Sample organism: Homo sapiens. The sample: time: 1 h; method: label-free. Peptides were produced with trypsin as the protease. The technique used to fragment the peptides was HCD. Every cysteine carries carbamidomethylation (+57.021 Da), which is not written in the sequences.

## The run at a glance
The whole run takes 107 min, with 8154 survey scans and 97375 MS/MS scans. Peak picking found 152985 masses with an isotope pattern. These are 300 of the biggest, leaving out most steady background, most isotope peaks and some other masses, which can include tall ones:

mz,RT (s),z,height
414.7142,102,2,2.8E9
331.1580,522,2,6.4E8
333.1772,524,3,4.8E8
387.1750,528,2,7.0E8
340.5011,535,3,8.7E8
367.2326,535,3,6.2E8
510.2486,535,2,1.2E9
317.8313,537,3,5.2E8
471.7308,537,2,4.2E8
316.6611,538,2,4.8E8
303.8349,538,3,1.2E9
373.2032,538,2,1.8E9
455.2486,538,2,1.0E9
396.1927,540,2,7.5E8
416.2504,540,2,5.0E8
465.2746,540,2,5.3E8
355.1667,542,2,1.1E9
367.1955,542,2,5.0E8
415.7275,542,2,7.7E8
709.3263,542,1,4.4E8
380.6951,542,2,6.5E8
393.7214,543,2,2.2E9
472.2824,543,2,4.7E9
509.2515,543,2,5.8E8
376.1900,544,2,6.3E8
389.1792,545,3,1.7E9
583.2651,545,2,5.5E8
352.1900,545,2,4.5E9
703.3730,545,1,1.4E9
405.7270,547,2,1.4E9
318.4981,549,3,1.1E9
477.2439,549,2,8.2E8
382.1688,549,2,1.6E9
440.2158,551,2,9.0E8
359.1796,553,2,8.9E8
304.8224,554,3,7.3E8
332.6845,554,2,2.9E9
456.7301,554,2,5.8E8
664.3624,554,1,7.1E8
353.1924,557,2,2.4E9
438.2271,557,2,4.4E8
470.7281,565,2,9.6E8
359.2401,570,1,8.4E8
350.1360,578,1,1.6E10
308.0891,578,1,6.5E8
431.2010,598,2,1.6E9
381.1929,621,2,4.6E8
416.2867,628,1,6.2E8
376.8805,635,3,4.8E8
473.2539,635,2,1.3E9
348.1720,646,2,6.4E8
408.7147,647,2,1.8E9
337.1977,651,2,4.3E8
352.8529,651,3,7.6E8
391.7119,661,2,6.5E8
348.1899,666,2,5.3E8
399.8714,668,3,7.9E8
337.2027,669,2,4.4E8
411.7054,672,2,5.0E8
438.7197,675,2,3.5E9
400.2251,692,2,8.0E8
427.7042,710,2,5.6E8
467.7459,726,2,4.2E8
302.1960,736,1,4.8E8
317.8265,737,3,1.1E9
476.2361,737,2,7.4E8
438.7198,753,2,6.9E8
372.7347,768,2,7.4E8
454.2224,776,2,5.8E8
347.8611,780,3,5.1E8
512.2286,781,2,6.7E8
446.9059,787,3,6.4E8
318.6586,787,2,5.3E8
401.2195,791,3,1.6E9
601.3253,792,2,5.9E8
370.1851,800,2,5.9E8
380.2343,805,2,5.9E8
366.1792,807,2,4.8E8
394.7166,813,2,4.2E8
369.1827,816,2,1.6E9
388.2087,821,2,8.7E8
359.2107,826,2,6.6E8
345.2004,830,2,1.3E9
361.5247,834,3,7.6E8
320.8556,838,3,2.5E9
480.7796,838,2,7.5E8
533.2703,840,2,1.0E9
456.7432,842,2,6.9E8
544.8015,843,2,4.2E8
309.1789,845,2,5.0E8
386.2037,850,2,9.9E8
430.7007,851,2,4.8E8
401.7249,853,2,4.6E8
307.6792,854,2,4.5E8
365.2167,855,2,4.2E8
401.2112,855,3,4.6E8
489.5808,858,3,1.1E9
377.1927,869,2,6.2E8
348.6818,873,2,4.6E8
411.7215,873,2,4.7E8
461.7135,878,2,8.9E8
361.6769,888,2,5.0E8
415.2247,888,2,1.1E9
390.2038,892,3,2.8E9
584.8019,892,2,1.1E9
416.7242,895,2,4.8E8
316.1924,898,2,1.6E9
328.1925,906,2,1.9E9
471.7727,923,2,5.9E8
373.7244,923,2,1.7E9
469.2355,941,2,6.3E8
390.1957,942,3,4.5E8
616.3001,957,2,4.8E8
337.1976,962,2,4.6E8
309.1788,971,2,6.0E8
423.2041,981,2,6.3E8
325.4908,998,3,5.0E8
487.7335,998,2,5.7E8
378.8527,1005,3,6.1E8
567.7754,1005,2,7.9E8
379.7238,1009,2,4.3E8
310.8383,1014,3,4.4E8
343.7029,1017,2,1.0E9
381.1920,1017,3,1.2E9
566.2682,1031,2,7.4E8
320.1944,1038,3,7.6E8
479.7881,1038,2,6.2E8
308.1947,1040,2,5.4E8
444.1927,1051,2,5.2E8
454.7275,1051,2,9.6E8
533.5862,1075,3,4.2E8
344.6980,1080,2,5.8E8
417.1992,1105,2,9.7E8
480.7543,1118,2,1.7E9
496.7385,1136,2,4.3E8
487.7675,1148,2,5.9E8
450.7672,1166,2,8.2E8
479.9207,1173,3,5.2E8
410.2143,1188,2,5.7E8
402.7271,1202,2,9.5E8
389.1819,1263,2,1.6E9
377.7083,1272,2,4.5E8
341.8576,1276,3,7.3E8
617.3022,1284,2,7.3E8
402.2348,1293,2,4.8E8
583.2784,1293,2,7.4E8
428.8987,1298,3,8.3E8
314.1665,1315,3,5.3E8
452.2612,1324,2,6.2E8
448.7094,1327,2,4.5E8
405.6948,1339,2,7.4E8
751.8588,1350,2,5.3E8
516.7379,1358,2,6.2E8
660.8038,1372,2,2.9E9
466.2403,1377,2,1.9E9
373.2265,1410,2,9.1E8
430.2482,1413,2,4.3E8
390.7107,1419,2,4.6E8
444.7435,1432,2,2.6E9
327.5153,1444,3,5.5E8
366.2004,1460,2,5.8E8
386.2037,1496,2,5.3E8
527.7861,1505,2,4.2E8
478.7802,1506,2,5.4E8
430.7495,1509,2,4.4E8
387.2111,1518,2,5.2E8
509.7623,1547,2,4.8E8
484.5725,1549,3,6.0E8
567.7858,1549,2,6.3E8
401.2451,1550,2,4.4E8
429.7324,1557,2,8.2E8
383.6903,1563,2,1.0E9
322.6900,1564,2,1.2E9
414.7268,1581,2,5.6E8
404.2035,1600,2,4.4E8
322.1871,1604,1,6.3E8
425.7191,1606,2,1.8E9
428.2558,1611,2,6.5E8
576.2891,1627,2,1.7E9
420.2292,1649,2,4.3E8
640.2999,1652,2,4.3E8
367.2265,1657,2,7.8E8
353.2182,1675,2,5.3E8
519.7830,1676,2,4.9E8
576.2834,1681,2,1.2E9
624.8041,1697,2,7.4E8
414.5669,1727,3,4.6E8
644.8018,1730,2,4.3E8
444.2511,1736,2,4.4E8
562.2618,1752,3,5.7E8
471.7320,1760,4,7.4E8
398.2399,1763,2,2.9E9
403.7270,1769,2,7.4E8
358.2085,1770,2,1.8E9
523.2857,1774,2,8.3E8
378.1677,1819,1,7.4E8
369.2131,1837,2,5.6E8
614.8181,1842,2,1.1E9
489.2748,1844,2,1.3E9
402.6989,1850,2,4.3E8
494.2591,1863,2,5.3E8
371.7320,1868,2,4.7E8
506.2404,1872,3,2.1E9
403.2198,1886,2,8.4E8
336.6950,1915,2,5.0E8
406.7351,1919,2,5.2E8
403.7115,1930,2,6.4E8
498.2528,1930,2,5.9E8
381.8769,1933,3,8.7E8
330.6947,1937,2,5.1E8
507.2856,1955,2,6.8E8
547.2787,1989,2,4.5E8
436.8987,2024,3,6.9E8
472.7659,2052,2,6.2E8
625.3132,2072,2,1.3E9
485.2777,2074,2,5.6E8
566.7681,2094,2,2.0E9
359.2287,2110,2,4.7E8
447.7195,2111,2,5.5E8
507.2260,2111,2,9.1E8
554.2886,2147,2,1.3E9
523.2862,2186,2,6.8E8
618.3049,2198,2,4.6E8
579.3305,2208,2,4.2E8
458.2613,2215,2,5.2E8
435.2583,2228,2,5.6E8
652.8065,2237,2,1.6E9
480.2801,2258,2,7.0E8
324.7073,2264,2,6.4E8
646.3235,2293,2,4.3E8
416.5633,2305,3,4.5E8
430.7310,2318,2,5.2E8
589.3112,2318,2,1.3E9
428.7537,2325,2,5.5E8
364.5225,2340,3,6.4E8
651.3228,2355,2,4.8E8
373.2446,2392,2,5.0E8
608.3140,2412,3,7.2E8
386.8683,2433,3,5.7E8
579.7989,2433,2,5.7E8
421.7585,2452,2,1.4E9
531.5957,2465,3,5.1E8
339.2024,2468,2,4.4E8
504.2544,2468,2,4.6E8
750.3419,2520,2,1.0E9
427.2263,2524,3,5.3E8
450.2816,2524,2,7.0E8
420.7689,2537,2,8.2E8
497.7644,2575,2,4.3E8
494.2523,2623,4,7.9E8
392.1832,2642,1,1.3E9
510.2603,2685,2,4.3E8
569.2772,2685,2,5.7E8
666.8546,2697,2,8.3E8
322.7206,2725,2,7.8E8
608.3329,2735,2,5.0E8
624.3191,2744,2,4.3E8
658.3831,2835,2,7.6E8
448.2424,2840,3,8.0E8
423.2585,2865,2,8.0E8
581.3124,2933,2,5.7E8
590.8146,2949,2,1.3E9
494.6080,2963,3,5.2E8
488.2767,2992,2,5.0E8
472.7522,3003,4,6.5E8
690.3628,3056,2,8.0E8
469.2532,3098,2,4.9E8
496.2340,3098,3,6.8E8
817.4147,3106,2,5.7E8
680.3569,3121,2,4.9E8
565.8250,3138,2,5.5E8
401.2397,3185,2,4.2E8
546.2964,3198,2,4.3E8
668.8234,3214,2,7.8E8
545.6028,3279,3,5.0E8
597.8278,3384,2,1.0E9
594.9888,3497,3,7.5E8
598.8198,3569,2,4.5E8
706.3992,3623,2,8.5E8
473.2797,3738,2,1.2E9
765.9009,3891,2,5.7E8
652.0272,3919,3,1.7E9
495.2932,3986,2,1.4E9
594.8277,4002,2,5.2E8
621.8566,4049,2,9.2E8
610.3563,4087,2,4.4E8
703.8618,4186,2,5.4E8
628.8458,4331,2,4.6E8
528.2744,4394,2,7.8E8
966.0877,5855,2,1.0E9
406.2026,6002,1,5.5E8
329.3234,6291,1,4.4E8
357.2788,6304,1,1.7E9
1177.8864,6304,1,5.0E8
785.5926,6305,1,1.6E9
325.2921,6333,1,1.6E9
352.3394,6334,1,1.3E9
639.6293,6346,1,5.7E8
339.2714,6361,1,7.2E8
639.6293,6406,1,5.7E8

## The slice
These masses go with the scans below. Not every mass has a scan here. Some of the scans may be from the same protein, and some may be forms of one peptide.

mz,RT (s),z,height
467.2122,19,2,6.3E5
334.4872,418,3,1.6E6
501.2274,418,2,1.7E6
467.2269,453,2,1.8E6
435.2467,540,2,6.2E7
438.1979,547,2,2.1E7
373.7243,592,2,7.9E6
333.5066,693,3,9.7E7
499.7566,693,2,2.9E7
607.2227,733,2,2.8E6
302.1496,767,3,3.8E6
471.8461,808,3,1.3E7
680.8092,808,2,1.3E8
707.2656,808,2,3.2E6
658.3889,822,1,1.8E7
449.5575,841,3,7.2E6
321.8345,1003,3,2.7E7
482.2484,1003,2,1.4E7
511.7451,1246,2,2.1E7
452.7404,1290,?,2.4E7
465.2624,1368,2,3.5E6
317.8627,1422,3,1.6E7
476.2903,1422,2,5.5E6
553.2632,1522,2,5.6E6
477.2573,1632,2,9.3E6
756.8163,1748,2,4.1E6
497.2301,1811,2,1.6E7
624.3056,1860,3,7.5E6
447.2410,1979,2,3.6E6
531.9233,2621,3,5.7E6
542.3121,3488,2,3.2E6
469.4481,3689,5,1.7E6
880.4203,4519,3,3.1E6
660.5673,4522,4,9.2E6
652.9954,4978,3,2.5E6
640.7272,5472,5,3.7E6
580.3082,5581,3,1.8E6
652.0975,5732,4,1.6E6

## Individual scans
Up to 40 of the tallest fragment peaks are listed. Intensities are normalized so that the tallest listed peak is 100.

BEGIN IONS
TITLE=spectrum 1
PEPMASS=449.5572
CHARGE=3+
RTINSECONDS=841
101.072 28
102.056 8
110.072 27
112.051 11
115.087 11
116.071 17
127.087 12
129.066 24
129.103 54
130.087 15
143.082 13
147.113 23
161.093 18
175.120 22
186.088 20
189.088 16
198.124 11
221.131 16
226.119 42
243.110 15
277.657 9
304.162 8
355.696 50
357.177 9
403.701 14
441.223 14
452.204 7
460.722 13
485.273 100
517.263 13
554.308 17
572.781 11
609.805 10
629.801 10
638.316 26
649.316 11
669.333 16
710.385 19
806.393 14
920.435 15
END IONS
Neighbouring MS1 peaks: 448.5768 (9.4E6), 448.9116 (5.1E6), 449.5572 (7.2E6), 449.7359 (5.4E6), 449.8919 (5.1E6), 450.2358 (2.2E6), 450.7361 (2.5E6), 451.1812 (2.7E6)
Identified fragments:
175.120 y(1) +R
304.162 y(2) +E
441.223 y(3) +H
554.308 y(4) +L
277.657 y(4)++
669.333 y(5) +D
806.393 y(6) +H
403.701 y(6)++
920.435 y(7) +N
460.722 y(7)++
517.263 y(8)++ +I
609.805 y(10)++ +GQ
638.316 y(11)++ +G
129.066 b(2) +AG
186.088 b(3) +G
452.204 y(7)-NH3++
572.781 y(9)-NH3++
629.801 y(11)-NH3++
101.072 a(2)
243.110 int(GGQ)
102.056 imm. E
110.072 imm. H
Sequence: AGGQINHDLHER
Probability correct: 99%

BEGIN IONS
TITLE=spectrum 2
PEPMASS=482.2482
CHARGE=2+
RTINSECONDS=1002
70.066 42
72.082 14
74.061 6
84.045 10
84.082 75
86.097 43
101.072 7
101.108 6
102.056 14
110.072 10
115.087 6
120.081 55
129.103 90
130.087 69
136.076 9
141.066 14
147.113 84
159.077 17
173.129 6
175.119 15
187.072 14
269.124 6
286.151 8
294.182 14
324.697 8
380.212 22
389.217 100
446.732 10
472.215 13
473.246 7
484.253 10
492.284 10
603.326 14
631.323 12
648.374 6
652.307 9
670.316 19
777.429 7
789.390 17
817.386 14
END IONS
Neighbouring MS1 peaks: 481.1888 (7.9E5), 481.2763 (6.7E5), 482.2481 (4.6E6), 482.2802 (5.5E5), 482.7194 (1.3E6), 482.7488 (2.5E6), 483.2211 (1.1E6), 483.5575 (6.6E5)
Identified fragments:
147.113 y(1) +K
294.182 y(2) +F
492.284 y(4) +PT
324.697 y(5)++ +R
777.429 y(6) +E
389.217 y(6)++
446.732 y(7)++ +D
187.072 b(2) +AD
472.215 b(4) +ER
670.316 b(6) +PT
817.386 b(7) +F
129.103 y(1)-H2O
130.087 y(1)-NH3
380.212 y(6)-H2O++
652.307 b(6)-H2O
159.077 a(2)
789.390 a(7)
473.246 parent-H2O++
286.151 int(ER)
484.253 int(ERPT)
70.066 imm. P
74.061 imm. T
84.045 imm. E-H2O
84.082 imm. K-NH3
101.108 imm. K
102.056 imm. E
120.081 imm. F
Sequence: ADERPTFK
Probability correct: 99%

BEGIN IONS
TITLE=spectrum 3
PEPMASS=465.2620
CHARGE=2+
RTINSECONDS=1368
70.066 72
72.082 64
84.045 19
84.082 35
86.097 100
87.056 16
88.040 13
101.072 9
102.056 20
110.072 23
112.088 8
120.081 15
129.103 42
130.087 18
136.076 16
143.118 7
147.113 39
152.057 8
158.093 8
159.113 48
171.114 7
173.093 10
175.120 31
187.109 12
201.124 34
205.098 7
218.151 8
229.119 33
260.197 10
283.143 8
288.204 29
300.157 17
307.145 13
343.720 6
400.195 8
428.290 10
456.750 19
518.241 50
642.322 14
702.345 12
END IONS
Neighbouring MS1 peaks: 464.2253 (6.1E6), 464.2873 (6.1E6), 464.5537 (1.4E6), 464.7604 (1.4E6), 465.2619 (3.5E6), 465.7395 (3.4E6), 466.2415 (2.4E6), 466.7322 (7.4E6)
Identified fragments:
175.120 y(1) +R
288.204 y(2) +L
343.720 y(5)++ +RLE
400.195 b(3) +NER
642.322 b(5) +LE
158.093 y(1)-NH3
87.056 a(1)
456.750 parent-NH3++
84.045 imm. E-H2O
86.097 imm. L/I
102.056 imm. E
112.088 imm. R-NH3
Sequence: NERLELR
Probability correct: 90%

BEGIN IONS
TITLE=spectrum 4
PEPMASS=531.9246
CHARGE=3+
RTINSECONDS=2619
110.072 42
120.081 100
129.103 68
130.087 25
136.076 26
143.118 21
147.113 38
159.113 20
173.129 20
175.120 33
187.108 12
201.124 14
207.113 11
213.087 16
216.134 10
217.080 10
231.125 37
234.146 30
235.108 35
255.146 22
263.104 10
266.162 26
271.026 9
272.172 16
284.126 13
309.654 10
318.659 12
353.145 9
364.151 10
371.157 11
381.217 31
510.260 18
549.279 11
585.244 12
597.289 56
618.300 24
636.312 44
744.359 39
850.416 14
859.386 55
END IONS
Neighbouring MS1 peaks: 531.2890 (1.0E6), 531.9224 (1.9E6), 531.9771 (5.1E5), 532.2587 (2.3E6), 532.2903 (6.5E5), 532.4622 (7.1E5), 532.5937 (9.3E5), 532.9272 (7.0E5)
Identified fragments:
147.113 y(1) +K
234.146 y(2) +S
381.217 y(3) +F
510.260 y(4) +E
597.289 y(5) +S
744.359 y(6) +F
859.386 y(7) +N(deam)
266.162 b(2) +KH
549.279 b(5) +PDA
636.312 b(6) +S
318.659 b(6)++
850.416 b(8) +VN(deam)
129.103 y(1)-H2O
130.087 y(1)-NH3
216.134 y(2)-H2O
618.300 b(6)-H2O
309.654 b(6)-H2O++
159.113 int(SV-CO)
187.108 int(SV)
207.113 int(FS-CO)
213.087 int(PD)
235.108 int(FS)
263.104 int(N(deam)F)
284.126 int(PDA)
364.151 int(FSE)
371.157 int(PDAS)
110.072 imm. H
120.081 imm. F
Sequence: KHPDASVN(deam)FSEFSK
Probability correct: 99%

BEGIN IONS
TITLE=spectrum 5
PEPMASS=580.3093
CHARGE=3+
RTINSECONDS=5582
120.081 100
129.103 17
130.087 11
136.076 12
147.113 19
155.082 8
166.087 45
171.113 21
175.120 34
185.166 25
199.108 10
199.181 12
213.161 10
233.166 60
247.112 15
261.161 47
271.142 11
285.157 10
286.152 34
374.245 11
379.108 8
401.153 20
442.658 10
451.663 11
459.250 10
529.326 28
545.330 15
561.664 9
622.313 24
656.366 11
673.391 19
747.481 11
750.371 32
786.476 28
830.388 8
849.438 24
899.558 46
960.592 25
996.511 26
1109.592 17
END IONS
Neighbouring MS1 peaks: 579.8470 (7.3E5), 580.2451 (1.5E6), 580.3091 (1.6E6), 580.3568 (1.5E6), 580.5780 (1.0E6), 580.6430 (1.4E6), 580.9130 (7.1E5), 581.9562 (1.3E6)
Identified fragments:
175.120 y(1) +R
459.250 y(3) +FH
622.313 y(4) +Y
750.371 y(5) +Q
849.438 y(6) +V
996.511 y(7) +F
1109.592 y(8) +L
247.112 b(2) +VM(ox)
271.142 int(VNG)
285.157 int(NGI)
120.081 imm. F
136.076 imm. Y
Sequence: VM(ox)VNGILFVQYFHR
Probability correct: 99%
Probably mixed in: FLLLQGLVEK [z=2] - y(1) 147.113, b(2) 261.161, b(3) 374.245, y(5) 545.330, y(6) 673.391, y(7) 786.476, y(8) 899.558

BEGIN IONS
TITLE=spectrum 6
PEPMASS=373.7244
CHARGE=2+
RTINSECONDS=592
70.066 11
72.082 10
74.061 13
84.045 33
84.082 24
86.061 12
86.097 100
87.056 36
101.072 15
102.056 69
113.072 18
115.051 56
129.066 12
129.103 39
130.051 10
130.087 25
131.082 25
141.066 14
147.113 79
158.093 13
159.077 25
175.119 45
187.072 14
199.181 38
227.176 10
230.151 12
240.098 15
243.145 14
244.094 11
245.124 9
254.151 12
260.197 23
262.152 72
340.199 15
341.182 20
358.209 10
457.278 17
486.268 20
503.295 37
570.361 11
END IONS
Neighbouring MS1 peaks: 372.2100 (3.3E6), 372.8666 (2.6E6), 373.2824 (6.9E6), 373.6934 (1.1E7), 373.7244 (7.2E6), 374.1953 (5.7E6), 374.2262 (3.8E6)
Identified fragments:
147.113 y(1) +K
260.197 y(2) +L
159.077 b(2) +TG
129.103 y(1)-H2O
130.087 y(1)-NH3
570.361 y(5)-H2O
141.066 b(2)-H2O
341.182 b(4)-H2O
74.061 a(1)
131.082 a(2)
230.151 a(3)
72.082 imm. V
84.045 imm. Q-NH3
84.082 imm. K-NH3
86.097 imm. L/I
101.072 imm. Q
Sequence: TGVTQLK
Probability correct: 85%

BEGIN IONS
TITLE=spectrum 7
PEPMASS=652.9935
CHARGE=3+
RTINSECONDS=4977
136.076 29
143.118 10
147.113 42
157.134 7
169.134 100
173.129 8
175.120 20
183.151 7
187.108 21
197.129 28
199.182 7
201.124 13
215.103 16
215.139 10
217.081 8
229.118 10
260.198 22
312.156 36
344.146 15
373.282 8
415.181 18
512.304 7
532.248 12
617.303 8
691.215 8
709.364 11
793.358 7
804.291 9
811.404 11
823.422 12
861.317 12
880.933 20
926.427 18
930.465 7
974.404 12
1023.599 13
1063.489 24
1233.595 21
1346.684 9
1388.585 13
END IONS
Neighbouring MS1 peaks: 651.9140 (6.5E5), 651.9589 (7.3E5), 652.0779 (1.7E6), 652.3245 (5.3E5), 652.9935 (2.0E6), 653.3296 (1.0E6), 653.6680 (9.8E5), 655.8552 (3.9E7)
Identified fragments:
147.113 y(1) +K
260.198 y(2) +I
373.282 y(3) +I
811.404 y(6) +YCD
926.427 y(7) +D
1063.489 y(8) +H
532.248 y(8)++
1233.595 y(10) +GL
617.303 y(10)++
1346.684 y(11) +L
709.364 y(12)++ +A
823.422 y(14)++ +VE
880.933 y(15)++ +D
930.465 y(16)++ +V
197.129 b(2) +PV
312.156 b(3) +D
169.134 a(2)
187.108 int(VD-CO)
201.124 int(VE-CO)
215.103 int(VD)
229.118 int(VE)
344.146 int(DVE)
415.181 int(DVEA)
136.076 imm. Y
Sequence: PVDVEALGLHDYCDIIK
Probability correct: 99%

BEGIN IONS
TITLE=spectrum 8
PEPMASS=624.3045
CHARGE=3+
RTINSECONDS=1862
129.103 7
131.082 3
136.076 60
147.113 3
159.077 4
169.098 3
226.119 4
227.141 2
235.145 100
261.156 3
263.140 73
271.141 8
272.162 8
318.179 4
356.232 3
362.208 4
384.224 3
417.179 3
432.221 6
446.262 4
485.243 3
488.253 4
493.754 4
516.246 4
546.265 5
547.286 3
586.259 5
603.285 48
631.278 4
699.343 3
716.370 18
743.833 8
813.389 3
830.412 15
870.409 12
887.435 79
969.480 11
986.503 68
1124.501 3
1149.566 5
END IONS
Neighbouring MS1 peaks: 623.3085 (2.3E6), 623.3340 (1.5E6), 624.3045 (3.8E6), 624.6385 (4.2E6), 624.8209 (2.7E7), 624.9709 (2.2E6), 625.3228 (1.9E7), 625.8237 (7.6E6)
Identified fragments:
147.113 y(1) +K
446.262 y(4) +PTT
1124.501 y(11)
631.278 y(12)++ +H
743.833 y(14)++ +PQ
159.077 b(2) +SA
272.162 b(3) +L
129.103 y(1)-H2O
131.082 a(2)
Sequence: SALIPQHSAGCDSTPTTK
Probability correct: 90%

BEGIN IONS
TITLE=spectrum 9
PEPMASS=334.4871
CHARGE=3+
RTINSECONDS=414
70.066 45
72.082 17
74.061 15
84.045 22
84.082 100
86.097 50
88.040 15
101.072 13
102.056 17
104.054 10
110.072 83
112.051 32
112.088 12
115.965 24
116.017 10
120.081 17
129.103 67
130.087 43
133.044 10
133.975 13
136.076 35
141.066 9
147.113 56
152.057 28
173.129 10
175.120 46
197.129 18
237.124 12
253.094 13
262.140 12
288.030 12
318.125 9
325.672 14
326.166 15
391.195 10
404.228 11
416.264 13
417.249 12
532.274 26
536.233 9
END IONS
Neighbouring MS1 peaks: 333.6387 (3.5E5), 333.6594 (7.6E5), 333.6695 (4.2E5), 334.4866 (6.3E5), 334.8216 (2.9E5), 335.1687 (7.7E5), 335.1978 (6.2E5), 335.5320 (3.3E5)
Identified fragments:
147.113 y(1) +K
74.061 y(1)++
262.140 y(2) +D
129.103 y(1)-H2O
130.087 y(1)-NH3
133.044 a(1)
84.045 imm. Q-NH3
84.082 imm. K-NH3
86.097 imm. L/I
88.040 imm. D
101.072 imm. Q
110.072 imm. H
Sequence: CSNHLQDK
Probability correct: 75%

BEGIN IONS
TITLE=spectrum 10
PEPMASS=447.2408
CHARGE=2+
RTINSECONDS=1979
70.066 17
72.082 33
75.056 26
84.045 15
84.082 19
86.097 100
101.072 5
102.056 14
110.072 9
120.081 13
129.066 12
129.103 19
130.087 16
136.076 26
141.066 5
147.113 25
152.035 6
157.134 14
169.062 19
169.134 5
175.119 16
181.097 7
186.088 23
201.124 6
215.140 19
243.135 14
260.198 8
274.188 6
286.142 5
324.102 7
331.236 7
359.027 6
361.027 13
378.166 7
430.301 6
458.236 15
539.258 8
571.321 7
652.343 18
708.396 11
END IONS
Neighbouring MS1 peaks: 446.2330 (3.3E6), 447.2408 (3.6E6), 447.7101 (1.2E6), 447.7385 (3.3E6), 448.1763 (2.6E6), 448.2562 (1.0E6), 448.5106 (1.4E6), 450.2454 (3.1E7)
Identified fragments:
147.113 y(1) +K
260.198 y(2) +I
331.236 y(3) +A
430.301 y(4) +V
708.396 y(6) +YD
186.088 b(2) +GQ
129.103 y(1)-H2O
130.087 y(1)-NH3
169.062 b(2)-NH3
286.142 int(DVA)
378.166 int(YDV)
72.082 imm. V
84.045 imm. Q-NH3
84.082 imm. K-NH3
86.097 imm. L/I
101.072 imm. Q
136.076 imm. Y
Sequence: GQYDVAIK
Probability correct: 99%

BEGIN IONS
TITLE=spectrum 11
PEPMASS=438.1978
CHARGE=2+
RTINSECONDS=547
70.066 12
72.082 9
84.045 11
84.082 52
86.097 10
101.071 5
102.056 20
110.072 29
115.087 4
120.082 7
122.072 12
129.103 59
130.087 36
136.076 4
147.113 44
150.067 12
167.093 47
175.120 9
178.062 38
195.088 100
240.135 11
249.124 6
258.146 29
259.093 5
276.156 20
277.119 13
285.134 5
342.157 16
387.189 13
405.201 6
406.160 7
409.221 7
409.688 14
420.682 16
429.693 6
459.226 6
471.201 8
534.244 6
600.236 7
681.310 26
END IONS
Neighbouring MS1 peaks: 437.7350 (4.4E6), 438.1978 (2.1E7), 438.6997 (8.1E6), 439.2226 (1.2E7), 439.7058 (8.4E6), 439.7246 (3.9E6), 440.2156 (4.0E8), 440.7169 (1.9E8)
Identified fragments:
147.113 y(1) +K
276.156 y(2) +E
405.201 y(3) +E
534.244 y(4) +E
681.310 y(5) +F
409.688 y(6)++ +H
195.088 b(2) +GH
342.157 b(3) +F
471.201 b(4) +E
129.103 y(1)-H2O
130.087 y(1)-NH3
258.146 y(2)-H2O
387.189 y(3)-H2O
167.093 a(2)
249.124 int(FE-CO)
259.093 int(EE)
277.119 int(FE)
285.134 int(HF)
406.160 int(FEE)
84.045 imm. E-H2O
84.082 imm. K-NH3
102.056 imm. E
110.072 imm. H
120.082 imm. F
Sequence: GHFEEEK
Probability correct: 99%

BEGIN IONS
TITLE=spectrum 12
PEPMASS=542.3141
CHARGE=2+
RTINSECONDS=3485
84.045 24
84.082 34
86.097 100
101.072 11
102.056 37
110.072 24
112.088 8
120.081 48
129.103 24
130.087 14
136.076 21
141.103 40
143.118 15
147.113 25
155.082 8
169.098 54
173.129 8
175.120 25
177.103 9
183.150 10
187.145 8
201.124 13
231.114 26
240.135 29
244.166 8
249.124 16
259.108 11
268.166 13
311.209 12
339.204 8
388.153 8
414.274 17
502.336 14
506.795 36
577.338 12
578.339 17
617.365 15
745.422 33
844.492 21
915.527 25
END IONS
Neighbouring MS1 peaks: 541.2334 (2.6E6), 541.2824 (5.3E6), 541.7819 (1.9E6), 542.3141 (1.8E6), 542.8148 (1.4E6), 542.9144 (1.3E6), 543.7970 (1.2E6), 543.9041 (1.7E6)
Identified fragments:
175.120 y(1) +R
502.336 y(4) +LLT
617.365 y(5) +D
745.422 y(6) +Q
844.492 y(7) +V
915.527 y(8) +A
506.795 y(9)++ +P
169.098 b(2) +AP
240.135 b(3) +A
339.204 b(4) +V
141.103 a(2)
311.209 a(4)
268.166 int(PAV)
84.045 imm. Q-NH3
86.097 imm. L/I
101.072 imm. Q
112.088 imm. R-NH3
Sequence: APAVQDLLTR
Probability correct: 99%

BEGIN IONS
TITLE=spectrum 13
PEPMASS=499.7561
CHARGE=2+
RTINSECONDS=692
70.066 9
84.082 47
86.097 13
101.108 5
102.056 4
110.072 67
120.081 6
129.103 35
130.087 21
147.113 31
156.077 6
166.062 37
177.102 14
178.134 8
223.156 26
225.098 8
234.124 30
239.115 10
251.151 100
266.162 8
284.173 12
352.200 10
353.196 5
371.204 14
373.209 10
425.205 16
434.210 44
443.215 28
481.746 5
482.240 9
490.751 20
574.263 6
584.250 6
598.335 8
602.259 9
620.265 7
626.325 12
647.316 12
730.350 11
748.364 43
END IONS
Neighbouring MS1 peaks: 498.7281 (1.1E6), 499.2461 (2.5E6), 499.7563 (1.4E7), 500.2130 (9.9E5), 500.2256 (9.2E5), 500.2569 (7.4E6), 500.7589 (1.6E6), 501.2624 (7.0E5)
Identified fragments:
147.113 y(1) +K
284.173 y(2) +H
371.204 y(3) +S
647.316 y(5) +FE
748.364 y(6) +T
443.215 y(7)++ +H
251.151 b(2) +LH
352.200 b(3) +T
129.103 y(1)-H2O
130.087 y(1)-NH3
266.162 y(2)-H2O
353.196 y(3)-H2O
482.240 y(4)-H2O
730.350 y(6)-H2O
434.210 y(7)-H2O++
223.156 a(2)
490.751 parent-H2O++
225.098 int(SH)
239.115 int(HT)
84.082 imm. K-NH3
86.097 imm. L/I
101.108 imm. K
102.056 imm. E
110.072 imm. H
120.081 imm. F
Sequence: LHTFESHK
Probability correct: 99%

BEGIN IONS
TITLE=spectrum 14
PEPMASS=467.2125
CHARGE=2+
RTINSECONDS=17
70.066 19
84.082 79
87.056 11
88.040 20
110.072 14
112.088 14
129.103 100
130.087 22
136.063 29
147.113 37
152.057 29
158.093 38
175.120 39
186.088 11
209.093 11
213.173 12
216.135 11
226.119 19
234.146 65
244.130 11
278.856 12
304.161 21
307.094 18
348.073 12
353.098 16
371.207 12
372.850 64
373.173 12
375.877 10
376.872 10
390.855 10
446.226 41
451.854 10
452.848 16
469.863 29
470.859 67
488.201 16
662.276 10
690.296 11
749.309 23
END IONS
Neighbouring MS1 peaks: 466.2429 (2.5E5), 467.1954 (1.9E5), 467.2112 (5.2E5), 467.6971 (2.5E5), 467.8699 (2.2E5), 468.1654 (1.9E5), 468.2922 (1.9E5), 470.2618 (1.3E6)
Identified fragments:
147.113 y(1) +K
234.146 y(2) +S
446.226 y(4) +PD
690.296 y(6) +ED
244.130 b(2) +DK
373.173 b(3) +E
488.201 b(4) +D
129.103 y(1)-H2O
130.087 y(1)-NH3
226.119 b(2)-H2O
88.040 a(1)
216.135 a(2)
70.066 imm. P
84.082 imm. K-NH3
Sequence: DKEDPDSK
Probability correct: 99%

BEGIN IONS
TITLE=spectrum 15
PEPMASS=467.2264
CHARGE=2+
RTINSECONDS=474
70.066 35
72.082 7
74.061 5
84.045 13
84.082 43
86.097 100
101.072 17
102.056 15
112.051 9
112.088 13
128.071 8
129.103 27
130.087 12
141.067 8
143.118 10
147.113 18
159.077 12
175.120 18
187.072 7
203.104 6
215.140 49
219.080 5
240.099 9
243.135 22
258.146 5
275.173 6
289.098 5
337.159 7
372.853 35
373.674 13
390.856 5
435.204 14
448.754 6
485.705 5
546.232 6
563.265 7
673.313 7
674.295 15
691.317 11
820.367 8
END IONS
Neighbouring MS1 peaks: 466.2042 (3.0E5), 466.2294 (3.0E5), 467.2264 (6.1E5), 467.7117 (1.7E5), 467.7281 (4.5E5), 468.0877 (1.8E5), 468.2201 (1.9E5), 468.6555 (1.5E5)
Identified fragments:
147.113 y(1) +K
275.173 y(2) +Q
435.204 y(3) +C
563.265 y(4) +Q
691.317 y(5) +Q
820.367 y(6) +E
243.135 b(2) +LE
129.103 y(1)-H2O
130.087 y(1)-NH3
258.146 y(2)-NH3
546.232 y(4)-NH3
674.295 y(5)-NH3
215.140 a(2)
289.098 int(QC)
84.045 imm. E-H2O
84.082 imm. K-NH3
86.097 imm. L/I
101.072 imm. Q
102.056 imm. E
Sequence: LEQQCQK
Probability correct: 99%

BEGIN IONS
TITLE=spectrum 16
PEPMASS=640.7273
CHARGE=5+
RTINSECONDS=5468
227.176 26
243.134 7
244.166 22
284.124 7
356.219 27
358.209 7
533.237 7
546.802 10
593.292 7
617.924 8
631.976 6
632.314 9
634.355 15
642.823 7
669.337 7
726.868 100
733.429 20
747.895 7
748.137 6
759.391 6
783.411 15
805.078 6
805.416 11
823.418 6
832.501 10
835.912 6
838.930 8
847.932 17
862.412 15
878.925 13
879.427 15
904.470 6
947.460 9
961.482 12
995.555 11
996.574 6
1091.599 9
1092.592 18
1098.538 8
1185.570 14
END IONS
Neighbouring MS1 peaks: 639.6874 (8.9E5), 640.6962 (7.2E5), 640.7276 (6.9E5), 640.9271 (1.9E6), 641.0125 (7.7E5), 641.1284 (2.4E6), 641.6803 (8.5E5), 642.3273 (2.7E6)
Identified fragments:
244.166 y(2) +PK
358.209 y(3) +N
634.355 y(5) +YL
733.429 y(6) +V
832.501 y(7) +V
995.555 y(8) +Y
878.925 y(16)++
947.460 y(17)++ +H
631.976 y(17)+++
759.391 y(21)+++
805.078 y(22)+++ +H
284.124 b(3) +DPA
632.314 y(17)+++ 13C
805.416 y(22)+++ 13C
879.427 y(16)++ 13C
Sequence: DPANYILHAVLVHSGDNHGGHYVVYLNPK
Probability correct: 90%

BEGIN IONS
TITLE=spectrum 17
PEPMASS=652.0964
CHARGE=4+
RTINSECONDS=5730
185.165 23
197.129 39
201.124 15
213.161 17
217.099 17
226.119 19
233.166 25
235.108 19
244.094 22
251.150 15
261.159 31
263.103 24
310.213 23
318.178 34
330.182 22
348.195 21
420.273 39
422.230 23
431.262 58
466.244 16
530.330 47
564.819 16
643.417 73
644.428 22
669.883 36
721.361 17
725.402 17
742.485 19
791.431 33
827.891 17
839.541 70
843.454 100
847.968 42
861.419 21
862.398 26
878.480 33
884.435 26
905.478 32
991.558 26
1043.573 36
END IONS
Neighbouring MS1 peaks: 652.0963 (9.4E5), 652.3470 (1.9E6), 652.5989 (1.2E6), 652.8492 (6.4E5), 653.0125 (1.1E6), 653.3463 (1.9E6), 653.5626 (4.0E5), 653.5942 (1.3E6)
Identified fragments:
261.159 y(2) +NK
318.178 y(3) +G
431.262 y(4) +L
530.330 y(5) +V
643.417 y(6) +L
742.485 y(7) +V
839.541 y(8) +P
420.273 y(8)++
244.094 b(2) +NE
721.361 b(6)
310.213 int(IPV)
Sequence: NELHNLLDKPQLQGIPVLVLGNK plus an iron(III) ion in place of three protons (+52.911 Da), site not determined
Probability correct: 40%

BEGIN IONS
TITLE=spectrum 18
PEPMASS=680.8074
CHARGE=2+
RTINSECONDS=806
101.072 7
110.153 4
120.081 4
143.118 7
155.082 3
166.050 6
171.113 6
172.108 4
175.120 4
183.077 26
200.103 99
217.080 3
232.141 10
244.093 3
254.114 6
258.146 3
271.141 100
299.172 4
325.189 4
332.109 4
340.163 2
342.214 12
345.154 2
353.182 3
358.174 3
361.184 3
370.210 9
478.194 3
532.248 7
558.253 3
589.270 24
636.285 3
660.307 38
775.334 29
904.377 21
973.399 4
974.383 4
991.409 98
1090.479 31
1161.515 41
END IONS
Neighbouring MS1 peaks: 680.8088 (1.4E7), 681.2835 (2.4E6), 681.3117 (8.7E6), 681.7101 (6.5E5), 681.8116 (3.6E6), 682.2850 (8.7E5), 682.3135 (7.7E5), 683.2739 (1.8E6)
Identified fragments:
175.120 y(1) +R
232.141 y(2) +G
361.184 y(3) +E
532.248 y(5) +GN
589.270 y(6) +G
660.307 y(7) +A
775.334 y(8) +D
904.377 y(9) +E
991.409 y(10) +S
1090.479 y(11) +V
1161.515 y(12) +A
200.103 b(2) +AQ
271.141 b(3) +A
370.210 b(4) +V
973.399 y(10)-H2O
974.383 y(10)-NH3
636.285 y(13)-H2O++
183.077 b(2)-NH3
254.114 b(3)-NH3
353.182 b(4)-NH3
172.108 a(2)
342.214 a(4)
143.118 int(AV-CO)
171.113 int(AV)
217.080 int(SE)
244.093 int(NE)
258.146 int(AVS)
299.172 int(QAV)
332.109 int(SED)
101.072 imm. Q
Sequence: AQAVSEDAGGNEGR
Probability correct: 99%

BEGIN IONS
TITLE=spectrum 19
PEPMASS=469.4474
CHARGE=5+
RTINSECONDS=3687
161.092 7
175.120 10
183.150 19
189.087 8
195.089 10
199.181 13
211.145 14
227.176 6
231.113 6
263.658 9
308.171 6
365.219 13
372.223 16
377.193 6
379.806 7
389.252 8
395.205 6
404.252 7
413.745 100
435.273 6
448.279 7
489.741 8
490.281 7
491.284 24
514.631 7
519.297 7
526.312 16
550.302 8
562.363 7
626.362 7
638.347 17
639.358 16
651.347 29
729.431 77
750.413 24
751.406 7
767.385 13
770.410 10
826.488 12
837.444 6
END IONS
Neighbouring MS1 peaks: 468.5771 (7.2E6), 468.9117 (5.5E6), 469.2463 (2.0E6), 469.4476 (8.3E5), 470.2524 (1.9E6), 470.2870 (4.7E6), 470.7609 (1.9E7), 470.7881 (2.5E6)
Identified fragments:
175.120 y(1) +R
389.252 y(3) +LT
526.312 y(4) +H
263.658 y(4)++
626.362 y(11)++
372.223 y(3)-NH3
Sequence: KHDEASSLSHPDLTSVIHLTR
Probability correct: 60%

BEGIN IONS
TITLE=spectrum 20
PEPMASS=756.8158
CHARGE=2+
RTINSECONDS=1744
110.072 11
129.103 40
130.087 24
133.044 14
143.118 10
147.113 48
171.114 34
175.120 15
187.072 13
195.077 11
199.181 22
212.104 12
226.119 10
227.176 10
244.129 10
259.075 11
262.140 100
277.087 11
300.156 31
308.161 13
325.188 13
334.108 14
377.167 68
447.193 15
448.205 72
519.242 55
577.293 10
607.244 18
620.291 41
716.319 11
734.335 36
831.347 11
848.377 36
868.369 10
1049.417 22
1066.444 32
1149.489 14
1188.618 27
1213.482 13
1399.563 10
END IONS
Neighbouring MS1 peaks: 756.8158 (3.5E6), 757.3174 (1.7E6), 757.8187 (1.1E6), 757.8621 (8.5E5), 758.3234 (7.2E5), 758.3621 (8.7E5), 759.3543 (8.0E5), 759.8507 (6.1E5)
Identified fragments:
147.113 y(1) +K
262.140 y(2) +D
377.167 y(3) +D
448.205 y(4) +A
519.242 y(5) +A
620.291 y(6) +T
734.335 y(7) +N
848.377 y(8) +N
1066.444 y(9) +W(diox)
1213.482 y(10) +M(ox)
607.244 y(10)++
171.114 b(2) +LG
300.156 b(3) +E
447.193 b(4) +M(ox)
129.103 y(1)-H2O
130.087 y(1)-NH3
244.129 y(2)-H2O
716.319 y(7)-H2O
831.347 y(8)-NH3
1049.417 y(9)-NH3
1149.489 y(10)-CH4SO
143.118 a(2)
187.072 int(GE)
259.075 int(EM(ox)-H2O)
277.087 int(EM(ox))
334.108 int(GEM(ox))
Sequence: LGEM(ox)W(diox)NNTAADDK
Probability correct: 90%

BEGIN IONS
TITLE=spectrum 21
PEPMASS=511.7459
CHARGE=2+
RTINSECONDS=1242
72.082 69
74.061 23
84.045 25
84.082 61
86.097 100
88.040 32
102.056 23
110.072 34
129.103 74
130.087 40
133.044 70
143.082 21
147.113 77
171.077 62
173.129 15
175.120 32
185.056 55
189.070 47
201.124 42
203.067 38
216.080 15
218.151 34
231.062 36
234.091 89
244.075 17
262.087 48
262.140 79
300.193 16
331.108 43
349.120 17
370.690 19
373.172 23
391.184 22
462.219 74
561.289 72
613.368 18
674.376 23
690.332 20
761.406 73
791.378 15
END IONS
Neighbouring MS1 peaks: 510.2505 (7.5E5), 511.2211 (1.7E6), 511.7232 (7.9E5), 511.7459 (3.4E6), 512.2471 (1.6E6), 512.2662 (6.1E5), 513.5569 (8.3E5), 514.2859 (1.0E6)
Identified fragments:
175.120 y(1) +R
462.219 y(7)++
201.124 a(2)
72.082 imm. V
74.061 imm. T
84.045 imm. E-H2O
86.097 imm. L/I
102.056 imm. E
Sequence: VEM(ox)LETER
Probability correct: 50%
Could also be: GMSVSDLADK 15%
More than one sequence is compatible with the scan.

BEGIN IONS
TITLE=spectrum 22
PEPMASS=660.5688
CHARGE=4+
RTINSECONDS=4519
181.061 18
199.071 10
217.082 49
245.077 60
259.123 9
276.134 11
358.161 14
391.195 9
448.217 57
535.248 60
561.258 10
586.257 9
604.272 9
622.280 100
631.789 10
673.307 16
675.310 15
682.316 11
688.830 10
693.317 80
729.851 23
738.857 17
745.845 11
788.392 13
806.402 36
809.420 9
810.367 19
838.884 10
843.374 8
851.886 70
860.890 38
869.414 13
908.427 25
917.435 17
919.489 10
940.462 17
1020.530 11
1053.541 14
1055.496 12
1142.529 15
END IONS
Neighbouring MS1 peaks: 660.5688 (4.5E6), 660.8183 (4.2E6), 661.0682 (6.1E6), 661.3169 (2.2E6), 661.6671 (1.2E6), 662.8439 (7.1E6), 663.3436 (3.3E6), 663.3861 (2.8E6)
Identified fragments:
391.195 y(3) +TDR
448.217 y(4) +G
535.248 y(5) +S
622.280 y(6) +S
693.317 y(7) +A
806.402 y(8) +L
919.489 y(9) +I
1020.530 y(10) +T
245.077 b(2) +DE
358.161 b(3) +I
869.414 b(7)
1055.496 b(8) +W
1142.529 b(9) +S
688.830 b(11)++ +PH
745.845 b(12)++ +N
810.367 b(13)++ +E
860.890 b(14)++ +T
917.435 b(15)++ +I
259.123 y(5)-H2O++
604.272 y(6)-H2O
675.310 y(7)-H2O
788.392 y(8)-H2O
851.886 b(14)-H2O++
908.427 b(15)-H2O++
217.082 a(2)
276.134 int(FQ)
Sequence: DEIFQVHWSPHNETILASSGTDR
Probability correct: 99%

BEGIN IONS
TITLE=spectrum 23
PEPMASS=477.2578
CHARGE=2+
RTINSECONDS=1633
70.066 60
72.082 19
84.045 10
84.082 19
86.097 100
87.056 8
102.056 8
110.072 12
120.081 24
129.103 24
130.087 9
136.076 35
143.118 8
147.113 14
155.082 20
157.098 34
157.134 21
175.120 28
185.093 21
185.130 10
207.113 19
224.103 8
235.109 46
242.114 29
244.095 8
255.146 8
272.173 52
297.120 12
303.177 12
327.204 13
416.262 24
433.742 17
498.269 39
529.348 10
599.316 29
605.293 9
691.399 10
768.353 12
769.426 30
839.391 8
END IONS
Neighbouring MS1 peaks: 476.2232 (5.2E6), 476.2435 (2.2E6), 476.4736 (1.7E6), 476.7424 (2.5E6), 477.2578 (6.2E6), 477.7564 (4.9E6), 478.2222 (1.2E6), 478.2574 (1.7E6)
Identified fragments:
175.120 y(1) +R
272.173 y(2) +P
498.269 y(4) +PE
599.316 y(5) +T
769.426 y(7) +GL
433.742 y(8)++ +P
185.093 b(2) +SP
242.114 b(3) +G
255.146 y(2)-NH3
224.103 b(3)-H2O
157.098 a(2)
155.082 int(PG)
70.066 imm. P
84.045 imm. E-H2O
86.097 imm. L/I
102.056 imm. E
Sequence: SPGLTPEPR
Probability correct: 99%

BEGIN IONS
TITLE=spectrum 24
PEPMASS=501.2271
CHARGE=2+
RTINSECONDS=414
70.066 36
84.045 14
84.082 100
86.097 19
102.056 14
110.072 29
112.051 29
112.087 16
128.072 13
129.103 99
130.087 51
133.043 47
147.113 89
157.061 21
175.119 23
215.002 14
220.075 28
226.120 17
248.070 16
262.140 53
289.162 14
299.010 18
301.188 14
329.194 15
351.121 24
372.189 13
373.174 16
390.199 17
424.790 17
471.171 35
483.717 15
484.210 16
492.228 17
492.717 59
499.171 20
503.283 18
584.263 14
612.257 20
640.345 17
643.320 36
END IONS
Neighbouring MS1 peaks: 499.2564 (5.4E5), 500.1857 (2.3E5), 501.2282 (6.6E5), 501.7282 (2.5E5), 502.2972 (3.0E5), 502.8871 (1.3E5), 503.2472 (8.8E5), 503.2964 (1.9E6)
Identified fragments:
147.113 y(1) +K
262.140 y(2) +D
390.199 y(3) +Q
503.283 y(4) +L
640.345 y(5) +H
248.070 b(2) +CS
499.171 b(4) +NH
612.257 b(5) +L
129.103 y(1)-H2O
130.087 y(1)-NH3
372.189 y(3)-H2O
373.174 y(3)-NH3
133.043 a(1)
220.075 a(2)
584.263 a(5)
492.717 parent-NH3++
84.045 imm. Q-NH3
84.082 imm. K-NH3
86.097 imm. L/I
110.072 imm. H
Sequence: CSNHLQDK
Probability correct: 99%

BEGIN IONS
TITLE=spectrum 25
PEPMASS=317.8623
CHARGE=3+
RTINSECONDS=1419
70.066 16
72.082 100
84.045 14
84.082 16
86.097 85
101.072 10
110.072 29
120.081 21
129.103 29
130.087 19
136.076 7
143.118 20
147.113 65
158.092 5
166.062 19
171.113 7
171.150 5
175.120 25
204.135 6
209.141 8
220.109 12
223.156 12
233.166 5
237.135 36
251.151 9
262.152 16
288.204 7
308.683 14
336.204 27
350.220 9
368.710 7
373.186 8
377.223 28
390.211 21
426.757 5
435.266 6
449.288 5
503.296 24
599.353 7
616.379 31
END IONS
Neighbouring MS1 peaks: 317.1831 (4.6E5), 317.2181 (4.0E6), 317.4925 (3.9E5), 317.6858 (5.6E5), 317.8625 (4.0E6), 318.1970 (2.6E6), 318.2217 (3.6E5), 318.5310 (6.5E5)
Identified fragments:
175.120 y(1) +R
262.152 y(2) +S
390.211 y(3) +Q
503.296 y(4) +I
616.379 y(5) +I
377.223 y(6)++ +H
426.757 y(7)++ +V
336.204 b(3) +VVH
449.288 b(4) +I
158.092 y(1)-NH3
373.186 y(3)-NH3
599.353 y(5)-NH3
368.710 y(6)-NH3++
171.150 a(2)
209.141 int(VH-CO)
223.156 int(HI-CO)
237.135 int(VH)
251.151 int(HI)
350.220 int(VHI)
72.082 imm. V
84.045 imm. Q-NH3
86.097 imm. L/I
101.072 imm. Q
110.072 imm. H
Sequence: VVHIIQSR
Probability correct: 99%

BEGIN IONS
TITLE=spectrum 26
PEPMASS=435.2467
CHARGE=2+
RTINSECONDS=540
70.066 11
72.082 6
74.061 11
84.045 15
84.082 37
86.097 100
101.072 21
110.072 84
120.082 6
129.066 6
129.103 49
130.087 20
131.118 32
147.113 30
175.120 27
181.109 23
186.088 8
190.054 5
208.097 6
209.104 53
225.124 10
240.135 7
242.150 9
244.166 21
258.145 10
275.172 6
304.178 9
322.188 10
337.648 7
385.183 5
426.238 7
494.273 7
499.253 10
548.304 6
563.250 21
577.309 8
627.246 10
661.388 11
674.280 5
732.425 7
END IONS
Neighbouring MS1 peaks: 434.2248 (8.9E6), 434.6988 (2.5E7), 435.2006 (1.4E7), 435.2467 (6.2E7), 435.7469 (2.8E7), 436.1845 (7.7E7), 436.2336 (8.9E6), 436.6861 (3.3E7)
Identified fragments:
147.113 y(1) +K
275.172 y(2) +Q
732.425 y(6)
129.103 y(1)-H2O
130.087 y(1)-NH3
258.145 y(2)-NH3
577.309 b(5)-H2O
426.238 parent-H2O++
74.061 imm. T
84.045 imm. Q-NH3
84.082 imm. K-NH3
86.097 imm. L/I
101.072 imm. Q
110.072 imm. H
Sequence: HKDTIQK
Probability correct: 95%

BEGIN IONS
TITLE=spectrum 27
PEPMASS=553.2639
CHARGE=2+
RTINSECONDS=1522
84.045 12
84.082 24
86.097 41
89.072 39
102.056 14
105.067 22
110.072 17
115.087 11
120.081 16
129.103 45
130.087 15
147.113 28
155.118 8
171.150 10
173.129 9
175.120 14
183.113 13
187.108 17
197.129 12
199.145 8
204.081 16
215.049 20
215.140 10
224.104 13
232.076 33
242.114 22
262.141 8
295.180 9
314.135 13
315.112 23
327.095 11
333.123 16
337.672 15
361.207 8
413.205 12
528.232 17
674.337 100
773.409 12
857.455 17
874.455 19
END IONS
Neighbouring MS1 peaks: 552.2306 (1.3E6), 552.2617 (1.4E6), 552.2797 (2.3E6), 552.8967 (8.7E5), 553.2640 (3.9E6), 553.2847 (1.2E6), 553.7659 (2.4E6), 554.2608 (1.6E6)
Identified fragments:
147.113 y(1) +K
262.141 y(2) +D
361.207 y(3) +V
674.337 y(6) +PTD
337.672 y(6)++
773.409 y(7) +V
874.455 y(8) +T
232.076 b(2) +AC
333.123 b(3) +T
129.103 y(1)-H2O
130.087 y(1)-NH3
315.112 b(3)-H2O
204.081 a(2)
314.135 int(PTD)
413.205 int(VPTD)
528.232 int(PTDVD)
84.082 imm. K-NH3
Sequence: ACTVPTDVDK
Probability correct: 99%

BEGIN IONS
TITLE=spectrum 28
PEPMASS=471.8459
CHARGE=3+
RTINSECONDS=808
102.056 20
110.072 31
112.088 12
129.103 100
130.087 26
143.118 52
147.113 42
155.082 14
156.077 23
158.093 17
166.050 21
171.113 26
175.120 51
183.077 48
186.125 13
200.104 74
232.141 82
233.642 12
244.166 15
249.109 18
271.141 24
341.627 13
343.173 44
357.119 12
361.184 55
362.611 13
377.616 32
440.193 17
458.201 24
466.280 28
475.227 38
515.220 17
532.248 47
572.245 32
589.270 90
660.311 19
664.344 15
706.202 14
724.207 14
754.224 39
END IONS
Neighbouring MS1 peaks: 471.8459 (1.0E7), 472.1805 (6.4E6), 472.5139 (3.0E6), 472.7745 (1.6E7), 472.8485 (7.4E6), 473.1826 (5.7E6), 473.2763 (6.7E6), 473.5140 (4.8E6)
Against scan 18, this peptide measures about 52.92 Da heavier. Shared peaks include that scan's b(2), b(3), y(1), y(2), y(3), y(5), y(6) and y(7).
Identified fragments:
175.120 y(1) +R
232.141 y(2) +G
361.184 y(3) +E
475.227 y(4) +N
532.248 y(5) +G
589.270 y(6) +G
660.311 y(7) +A
200.104 b(2) +AQ
271.141 b(3) +A
754.224 b(7)
158.093 y(1)-NH3
343.173 y(3)-H2O
458.201 y(4)-NH3
515.220 y(5)-NH3
572.245 y(6)-NH3
183.077 b(2)-NH3
143.118 int(AV-CO)
171.113 int(AV)
102.056 imm. E
112.088 imm. R-NH3
Sequence: AQAVSEDAGGNEGR with an iron(III) ion in place of three protons (+52.911 Da) (unlocalised)
Probability correct: 90%

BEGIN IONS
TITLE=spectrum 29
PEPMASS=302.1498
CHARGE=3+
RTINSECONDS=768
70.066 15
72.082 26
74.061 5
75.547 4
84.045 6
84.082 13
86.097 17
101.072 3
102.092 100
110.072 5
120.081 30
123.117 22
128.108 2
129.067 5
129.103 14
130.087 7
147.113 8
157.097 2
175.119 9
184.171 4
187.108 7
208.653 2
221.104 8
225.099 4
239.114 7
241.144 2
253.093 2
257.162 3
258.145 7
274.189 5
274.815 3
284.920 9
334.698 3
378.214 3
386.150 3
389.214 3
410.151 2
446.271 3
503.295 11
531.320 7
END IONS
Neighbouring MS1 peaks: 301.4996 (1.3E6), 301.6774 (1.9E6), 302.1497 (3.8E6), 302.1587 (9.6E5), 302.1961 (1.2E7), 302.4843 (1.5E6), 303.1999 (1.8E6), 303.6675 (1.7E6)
Identified fragments:
147.113 y(1) +K
74.061 y(1)++
239.114 b(2) +TH
386.150 b(3) +M(ox)
129.103 y(1)-H2O
130.087 y(1)-NH3
257.162 y(2)-H2O
258.145 y(2)-NH3
221.104 b(2)-H2O
70.066 imm. P
84.045 imm. Q-NH3
84.082 imm. K-NH3
101.072 imm. Q
110.072 imm. H
120.081 imm. F
Sequence: THM(ox)PFQK
Probability correct: 80%

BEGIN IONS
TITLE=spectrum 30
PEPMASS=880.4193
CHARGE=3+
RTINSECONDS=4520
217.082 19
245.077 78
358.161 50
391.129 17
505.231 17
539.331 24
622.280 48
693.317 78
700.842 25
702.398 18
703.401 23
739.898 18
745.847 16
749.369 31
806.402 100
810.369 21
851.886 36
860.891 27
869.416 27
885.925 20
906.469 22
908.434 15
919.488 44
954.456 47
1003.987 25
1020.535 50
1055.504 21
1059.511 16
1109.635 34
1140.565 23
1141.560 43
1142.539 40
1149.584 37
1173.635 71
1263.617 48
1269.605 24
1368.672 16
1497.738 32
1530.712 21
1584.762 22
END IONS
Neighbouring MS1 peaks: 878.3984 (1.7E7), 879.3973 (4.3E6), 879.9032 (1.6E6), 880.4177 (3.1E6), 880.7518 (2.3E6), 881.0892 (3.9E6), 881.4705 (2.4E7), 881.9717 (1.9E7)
Same neutral mass as scan 22, at another charge and at about the same time. Shared peaks include scan 22's b(12)++, b(13)++, b(14)++, y(6), y(7), y(8), y(9) and y(10).
Identified fragments:
622.280 y(6)
693.317 y(7) +A
806.402 y(8) +L
919.488 y(9) +I
1020.535 y(10) +T
1149.584 y(11) +E
1263.617 y(12) +N
700.842 y(13)++ +H
1497.738 y(14) +P
749.369 y(14)++
1584.762 y(15) +S
885.925 y(16)++ +W
954.456 y(17)++ +H
1003.987 y(18)++ +V
1141.560 y(20)++ +FQ
245.077 b(2) +DE
358.161 b(3) +I
505.231 b(4) +F
869.416 b(7) +QVH
1055.504 b(8) +W
1142.539 b(9) +S
745.847 b(12)++ +PHN
810.369 b(13)++ +E
860.891 b(14)++ +T
1059.511 y(19)-NH3++
851.886 b(14)-H2O++
908.434 b(15)-H2O++
217.082 a(2)
Sequence: DEIFQVHWSPHNETILASSGTDR
Probability correct: 99%

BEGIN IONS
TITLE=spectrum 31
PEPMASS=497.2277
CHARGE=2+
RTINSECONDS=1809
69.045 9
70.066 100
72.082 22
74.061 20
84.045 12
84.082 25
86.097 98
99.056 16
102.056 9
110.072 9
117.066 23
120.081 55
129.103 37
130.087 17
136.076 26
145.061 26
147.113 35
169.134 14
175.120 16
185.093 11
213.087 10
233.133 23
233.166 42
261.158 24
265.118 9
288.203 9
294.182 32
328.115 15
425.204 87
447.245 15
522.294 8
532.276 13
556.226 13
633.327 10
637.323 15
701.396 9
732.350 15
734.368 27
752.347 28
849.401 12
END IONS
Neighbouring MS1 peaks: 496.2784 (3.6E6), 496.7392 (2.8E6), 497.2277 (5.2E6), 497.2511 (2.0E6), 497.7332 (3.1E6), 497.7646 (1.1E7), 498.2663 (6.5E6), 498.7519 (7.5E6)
Identified fragments:
147.113 y(1) +K
294.182 y(2) +F
522.294 y(4) +VE
637.323 y(5) +D
752.347 y(6) +D
849.401 y(7) +P
425.204 y(7)++
145.061 b(2) +GS
129.103 y(1)-H2O
130.087 y(1)-NH3
117.066 a(2)
185.093 int(SP)
213.087 int(PD)
328.115 int(PDD)
556.226 int(PDDVE)
70.066 imm. P
72.082 imm. V
84.045 imm. E-H2O
84.082 imm. K-NH3
102.056 imm. E
120.081 imm. F
Sequence: GSPDDVEFK
Probability correct: 99%

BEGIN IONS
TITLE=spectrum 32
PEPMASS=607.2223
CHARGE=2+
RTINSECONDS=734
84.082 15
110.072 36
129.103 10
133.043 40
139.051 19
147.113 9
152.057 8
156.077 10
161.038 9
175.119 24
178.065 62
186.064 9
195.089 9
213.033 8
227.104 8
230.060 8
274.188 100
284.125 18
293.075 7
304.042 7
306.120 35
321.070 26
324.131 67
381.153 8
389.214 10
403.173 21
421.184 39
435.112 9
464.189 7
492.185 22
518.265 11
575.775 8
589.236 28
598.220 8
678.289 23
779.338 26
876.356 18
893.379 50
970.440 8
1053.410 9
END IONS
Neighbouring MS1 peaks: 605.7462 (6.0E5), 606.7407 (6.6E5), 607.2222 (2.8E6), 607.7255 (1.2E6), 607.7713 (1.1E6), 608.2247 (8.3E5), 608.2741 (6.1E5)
Identified fragments:
175.119 y(1) +R
274.188 y(2) +V
389.214 y(3) +D
678.289 y(5) +CE
779.338 y(6) +T
893.379 y(7) +N
1053.410 y(8) +C
321.070 b(2) +CC
435.112 b(3) +N
876.356 y(7)-NH3
133.043 a(1)
293.075 a(2)
598.220 parent-H2O++
Sequence: CCNTCEDVR
Probability correct: 99%

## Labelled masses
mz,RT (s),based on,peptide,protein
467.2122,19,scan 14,DKEDPDSK,MDN1
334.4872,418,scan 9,CSNHLQDK (uncertain),"SAP30BP, if the peptide is right"
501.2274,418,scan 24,CSNHLQDK,SAP30BP
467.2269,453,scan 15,LEQQCQK,NUMA1 (or a close relative)
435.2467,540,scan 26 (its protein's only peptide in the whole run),HKDTIQK,CFAP337 (rests on one peptide)
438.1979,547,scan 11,GHFEEEK,NUMA1
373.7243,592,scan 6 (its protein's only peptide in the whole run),TGVTQLK,LGI4 (rests on one peptide)
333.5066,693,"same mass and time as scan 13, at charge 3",LHTFESHK,RBBP7
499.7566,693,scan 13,LHTFESHK,RBBP7
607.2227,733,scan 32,CCNTCEDVR,ERGIC3
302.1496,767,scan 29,THM(ox)PFQK (uncertain),"LGALS9, if the peptide is right"
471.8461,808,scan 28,"AQAVSEDAGGNEGR, carrying an iron(III) ion in place of three protons (+52.911 Da) at an undetermined site",EIF3B
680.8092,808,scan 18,AQAVSEDAGGNEGR,EIF3B
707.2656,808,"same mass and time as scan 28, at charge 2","AQAVSEDAGGNEGR plus an iron(III) ion in place of three protons (+52.911 Da), site not determined",EIF3B
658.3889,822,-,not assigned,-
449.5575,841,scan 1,AGGQINHDLHER,MDN1
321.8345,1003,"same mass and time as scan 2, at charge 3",ADERPTFK,BTK
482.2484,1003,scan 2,ADERPTFK,BTK
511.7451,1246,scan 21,VEM(ox)LETER (uncertain),"NUMA1, if the peptide is right"
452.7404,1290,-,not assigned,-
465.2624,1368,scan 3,NERLELR,EIF3B
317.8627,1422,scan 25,VVHIIQSR,BRD4 (or a close relative)
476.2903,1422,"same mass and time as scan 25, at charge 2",VVHIIQSR,BRD4 (or a close relative)
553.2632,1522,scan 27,ACTVPTDVDK,PPA1
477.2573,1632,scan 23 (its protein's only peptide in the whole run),SPGLTPEPR,SELPLG (rests on one peptide)
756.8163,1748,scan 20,LGEM(ox)W(diox)NNTAADDK,HMGB1 (or a close relative)
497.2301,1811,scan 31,GSPDDVEFK,SIRPA (or a close relative)
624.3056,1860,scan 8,SALIPQHSAGCDSTPTTK,TAF2
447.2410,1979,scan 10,GQYDVAIK,BTK
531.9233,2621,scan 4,KHPDASVN(deam)FSEFSK,HMGB1
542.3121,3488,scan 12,APAVQDLLTR,MDN1
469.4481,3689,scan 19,KHDEASSLSHPDLTSVIHLTR (uncertain),"MDN1, if the peptide is right"
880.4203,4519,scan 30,DEIFQVHWSPHNETILASSGTDR,RBBP7
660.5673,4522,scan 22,DEIFQVHWSPHNETILASSGTDR,RBBP7
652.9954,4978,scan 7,PVDVEALGLHDYCDIIK,BRD4
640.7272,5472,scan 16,DPANYILHAVLVHSGDNHGGHYVVYLNPK,USP7
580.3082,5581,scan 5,VM(ox)VNGILFVQYFHR,LGALS9
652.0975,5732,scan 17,NELHNLLDKPQLQGIPVLVLGNK with an iron(III) ion in place of three protons (+52.911 Da); the site is not settled (only a guess),"ARL8B (or a close relative), if the peptide is right"

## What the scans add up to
- Scans 1, 12 and 14: 3 peptides of Midasin (MDN1, Q9NU22). These scans cover residues 82-93, 3340-3349 and 4710-4717 of its 5596 residues. Scan 19 may belong here too.
- Scans 2 and 10: 2 peptides of Tyrosine-protein kinase BTK (BTK, Q06187). These scans cover residues 423-430 and 638-645 of its 659 residues.
- Scans 3, 18 and 28: 2 peptides of Eukaryotic translation initiation factor 3 subunit B (EIF3B, P55884). These scans cover residues 121-134 and 773-779 of its 814 residues.
- Scans 4 and 20: 2 peptides of High mobility group protein B1 (HMGB1, P09429). These scans cover residues 30-43 and 129-141 of its 215 residues. 1 of the peptides could also come from a close relative.
- Scans 7 and 25: 2 peptides of Bromodomain-containing protein 4 (BRD4, O60885). These scans cover residues 379-395 and 633-640 of its 1362 residues. 1 of the peptides could also come from a close relative.
- Scans 11 and 15: 2 peptides of Nuclear mitotic apparatus protein 1 (NUMA1, Q14980). These scans cover residues 455-461 and 1132-1138 of its 2115 residues. 1 of the peptides could also come from a close relative. Scan 21 may belong here too.
- Scans 13, 22 and 30: 2 peptides of Histone-binding protein RBBP7 (RBBP7, Q16576). These scans cover residues 309-339 of its 425 residues.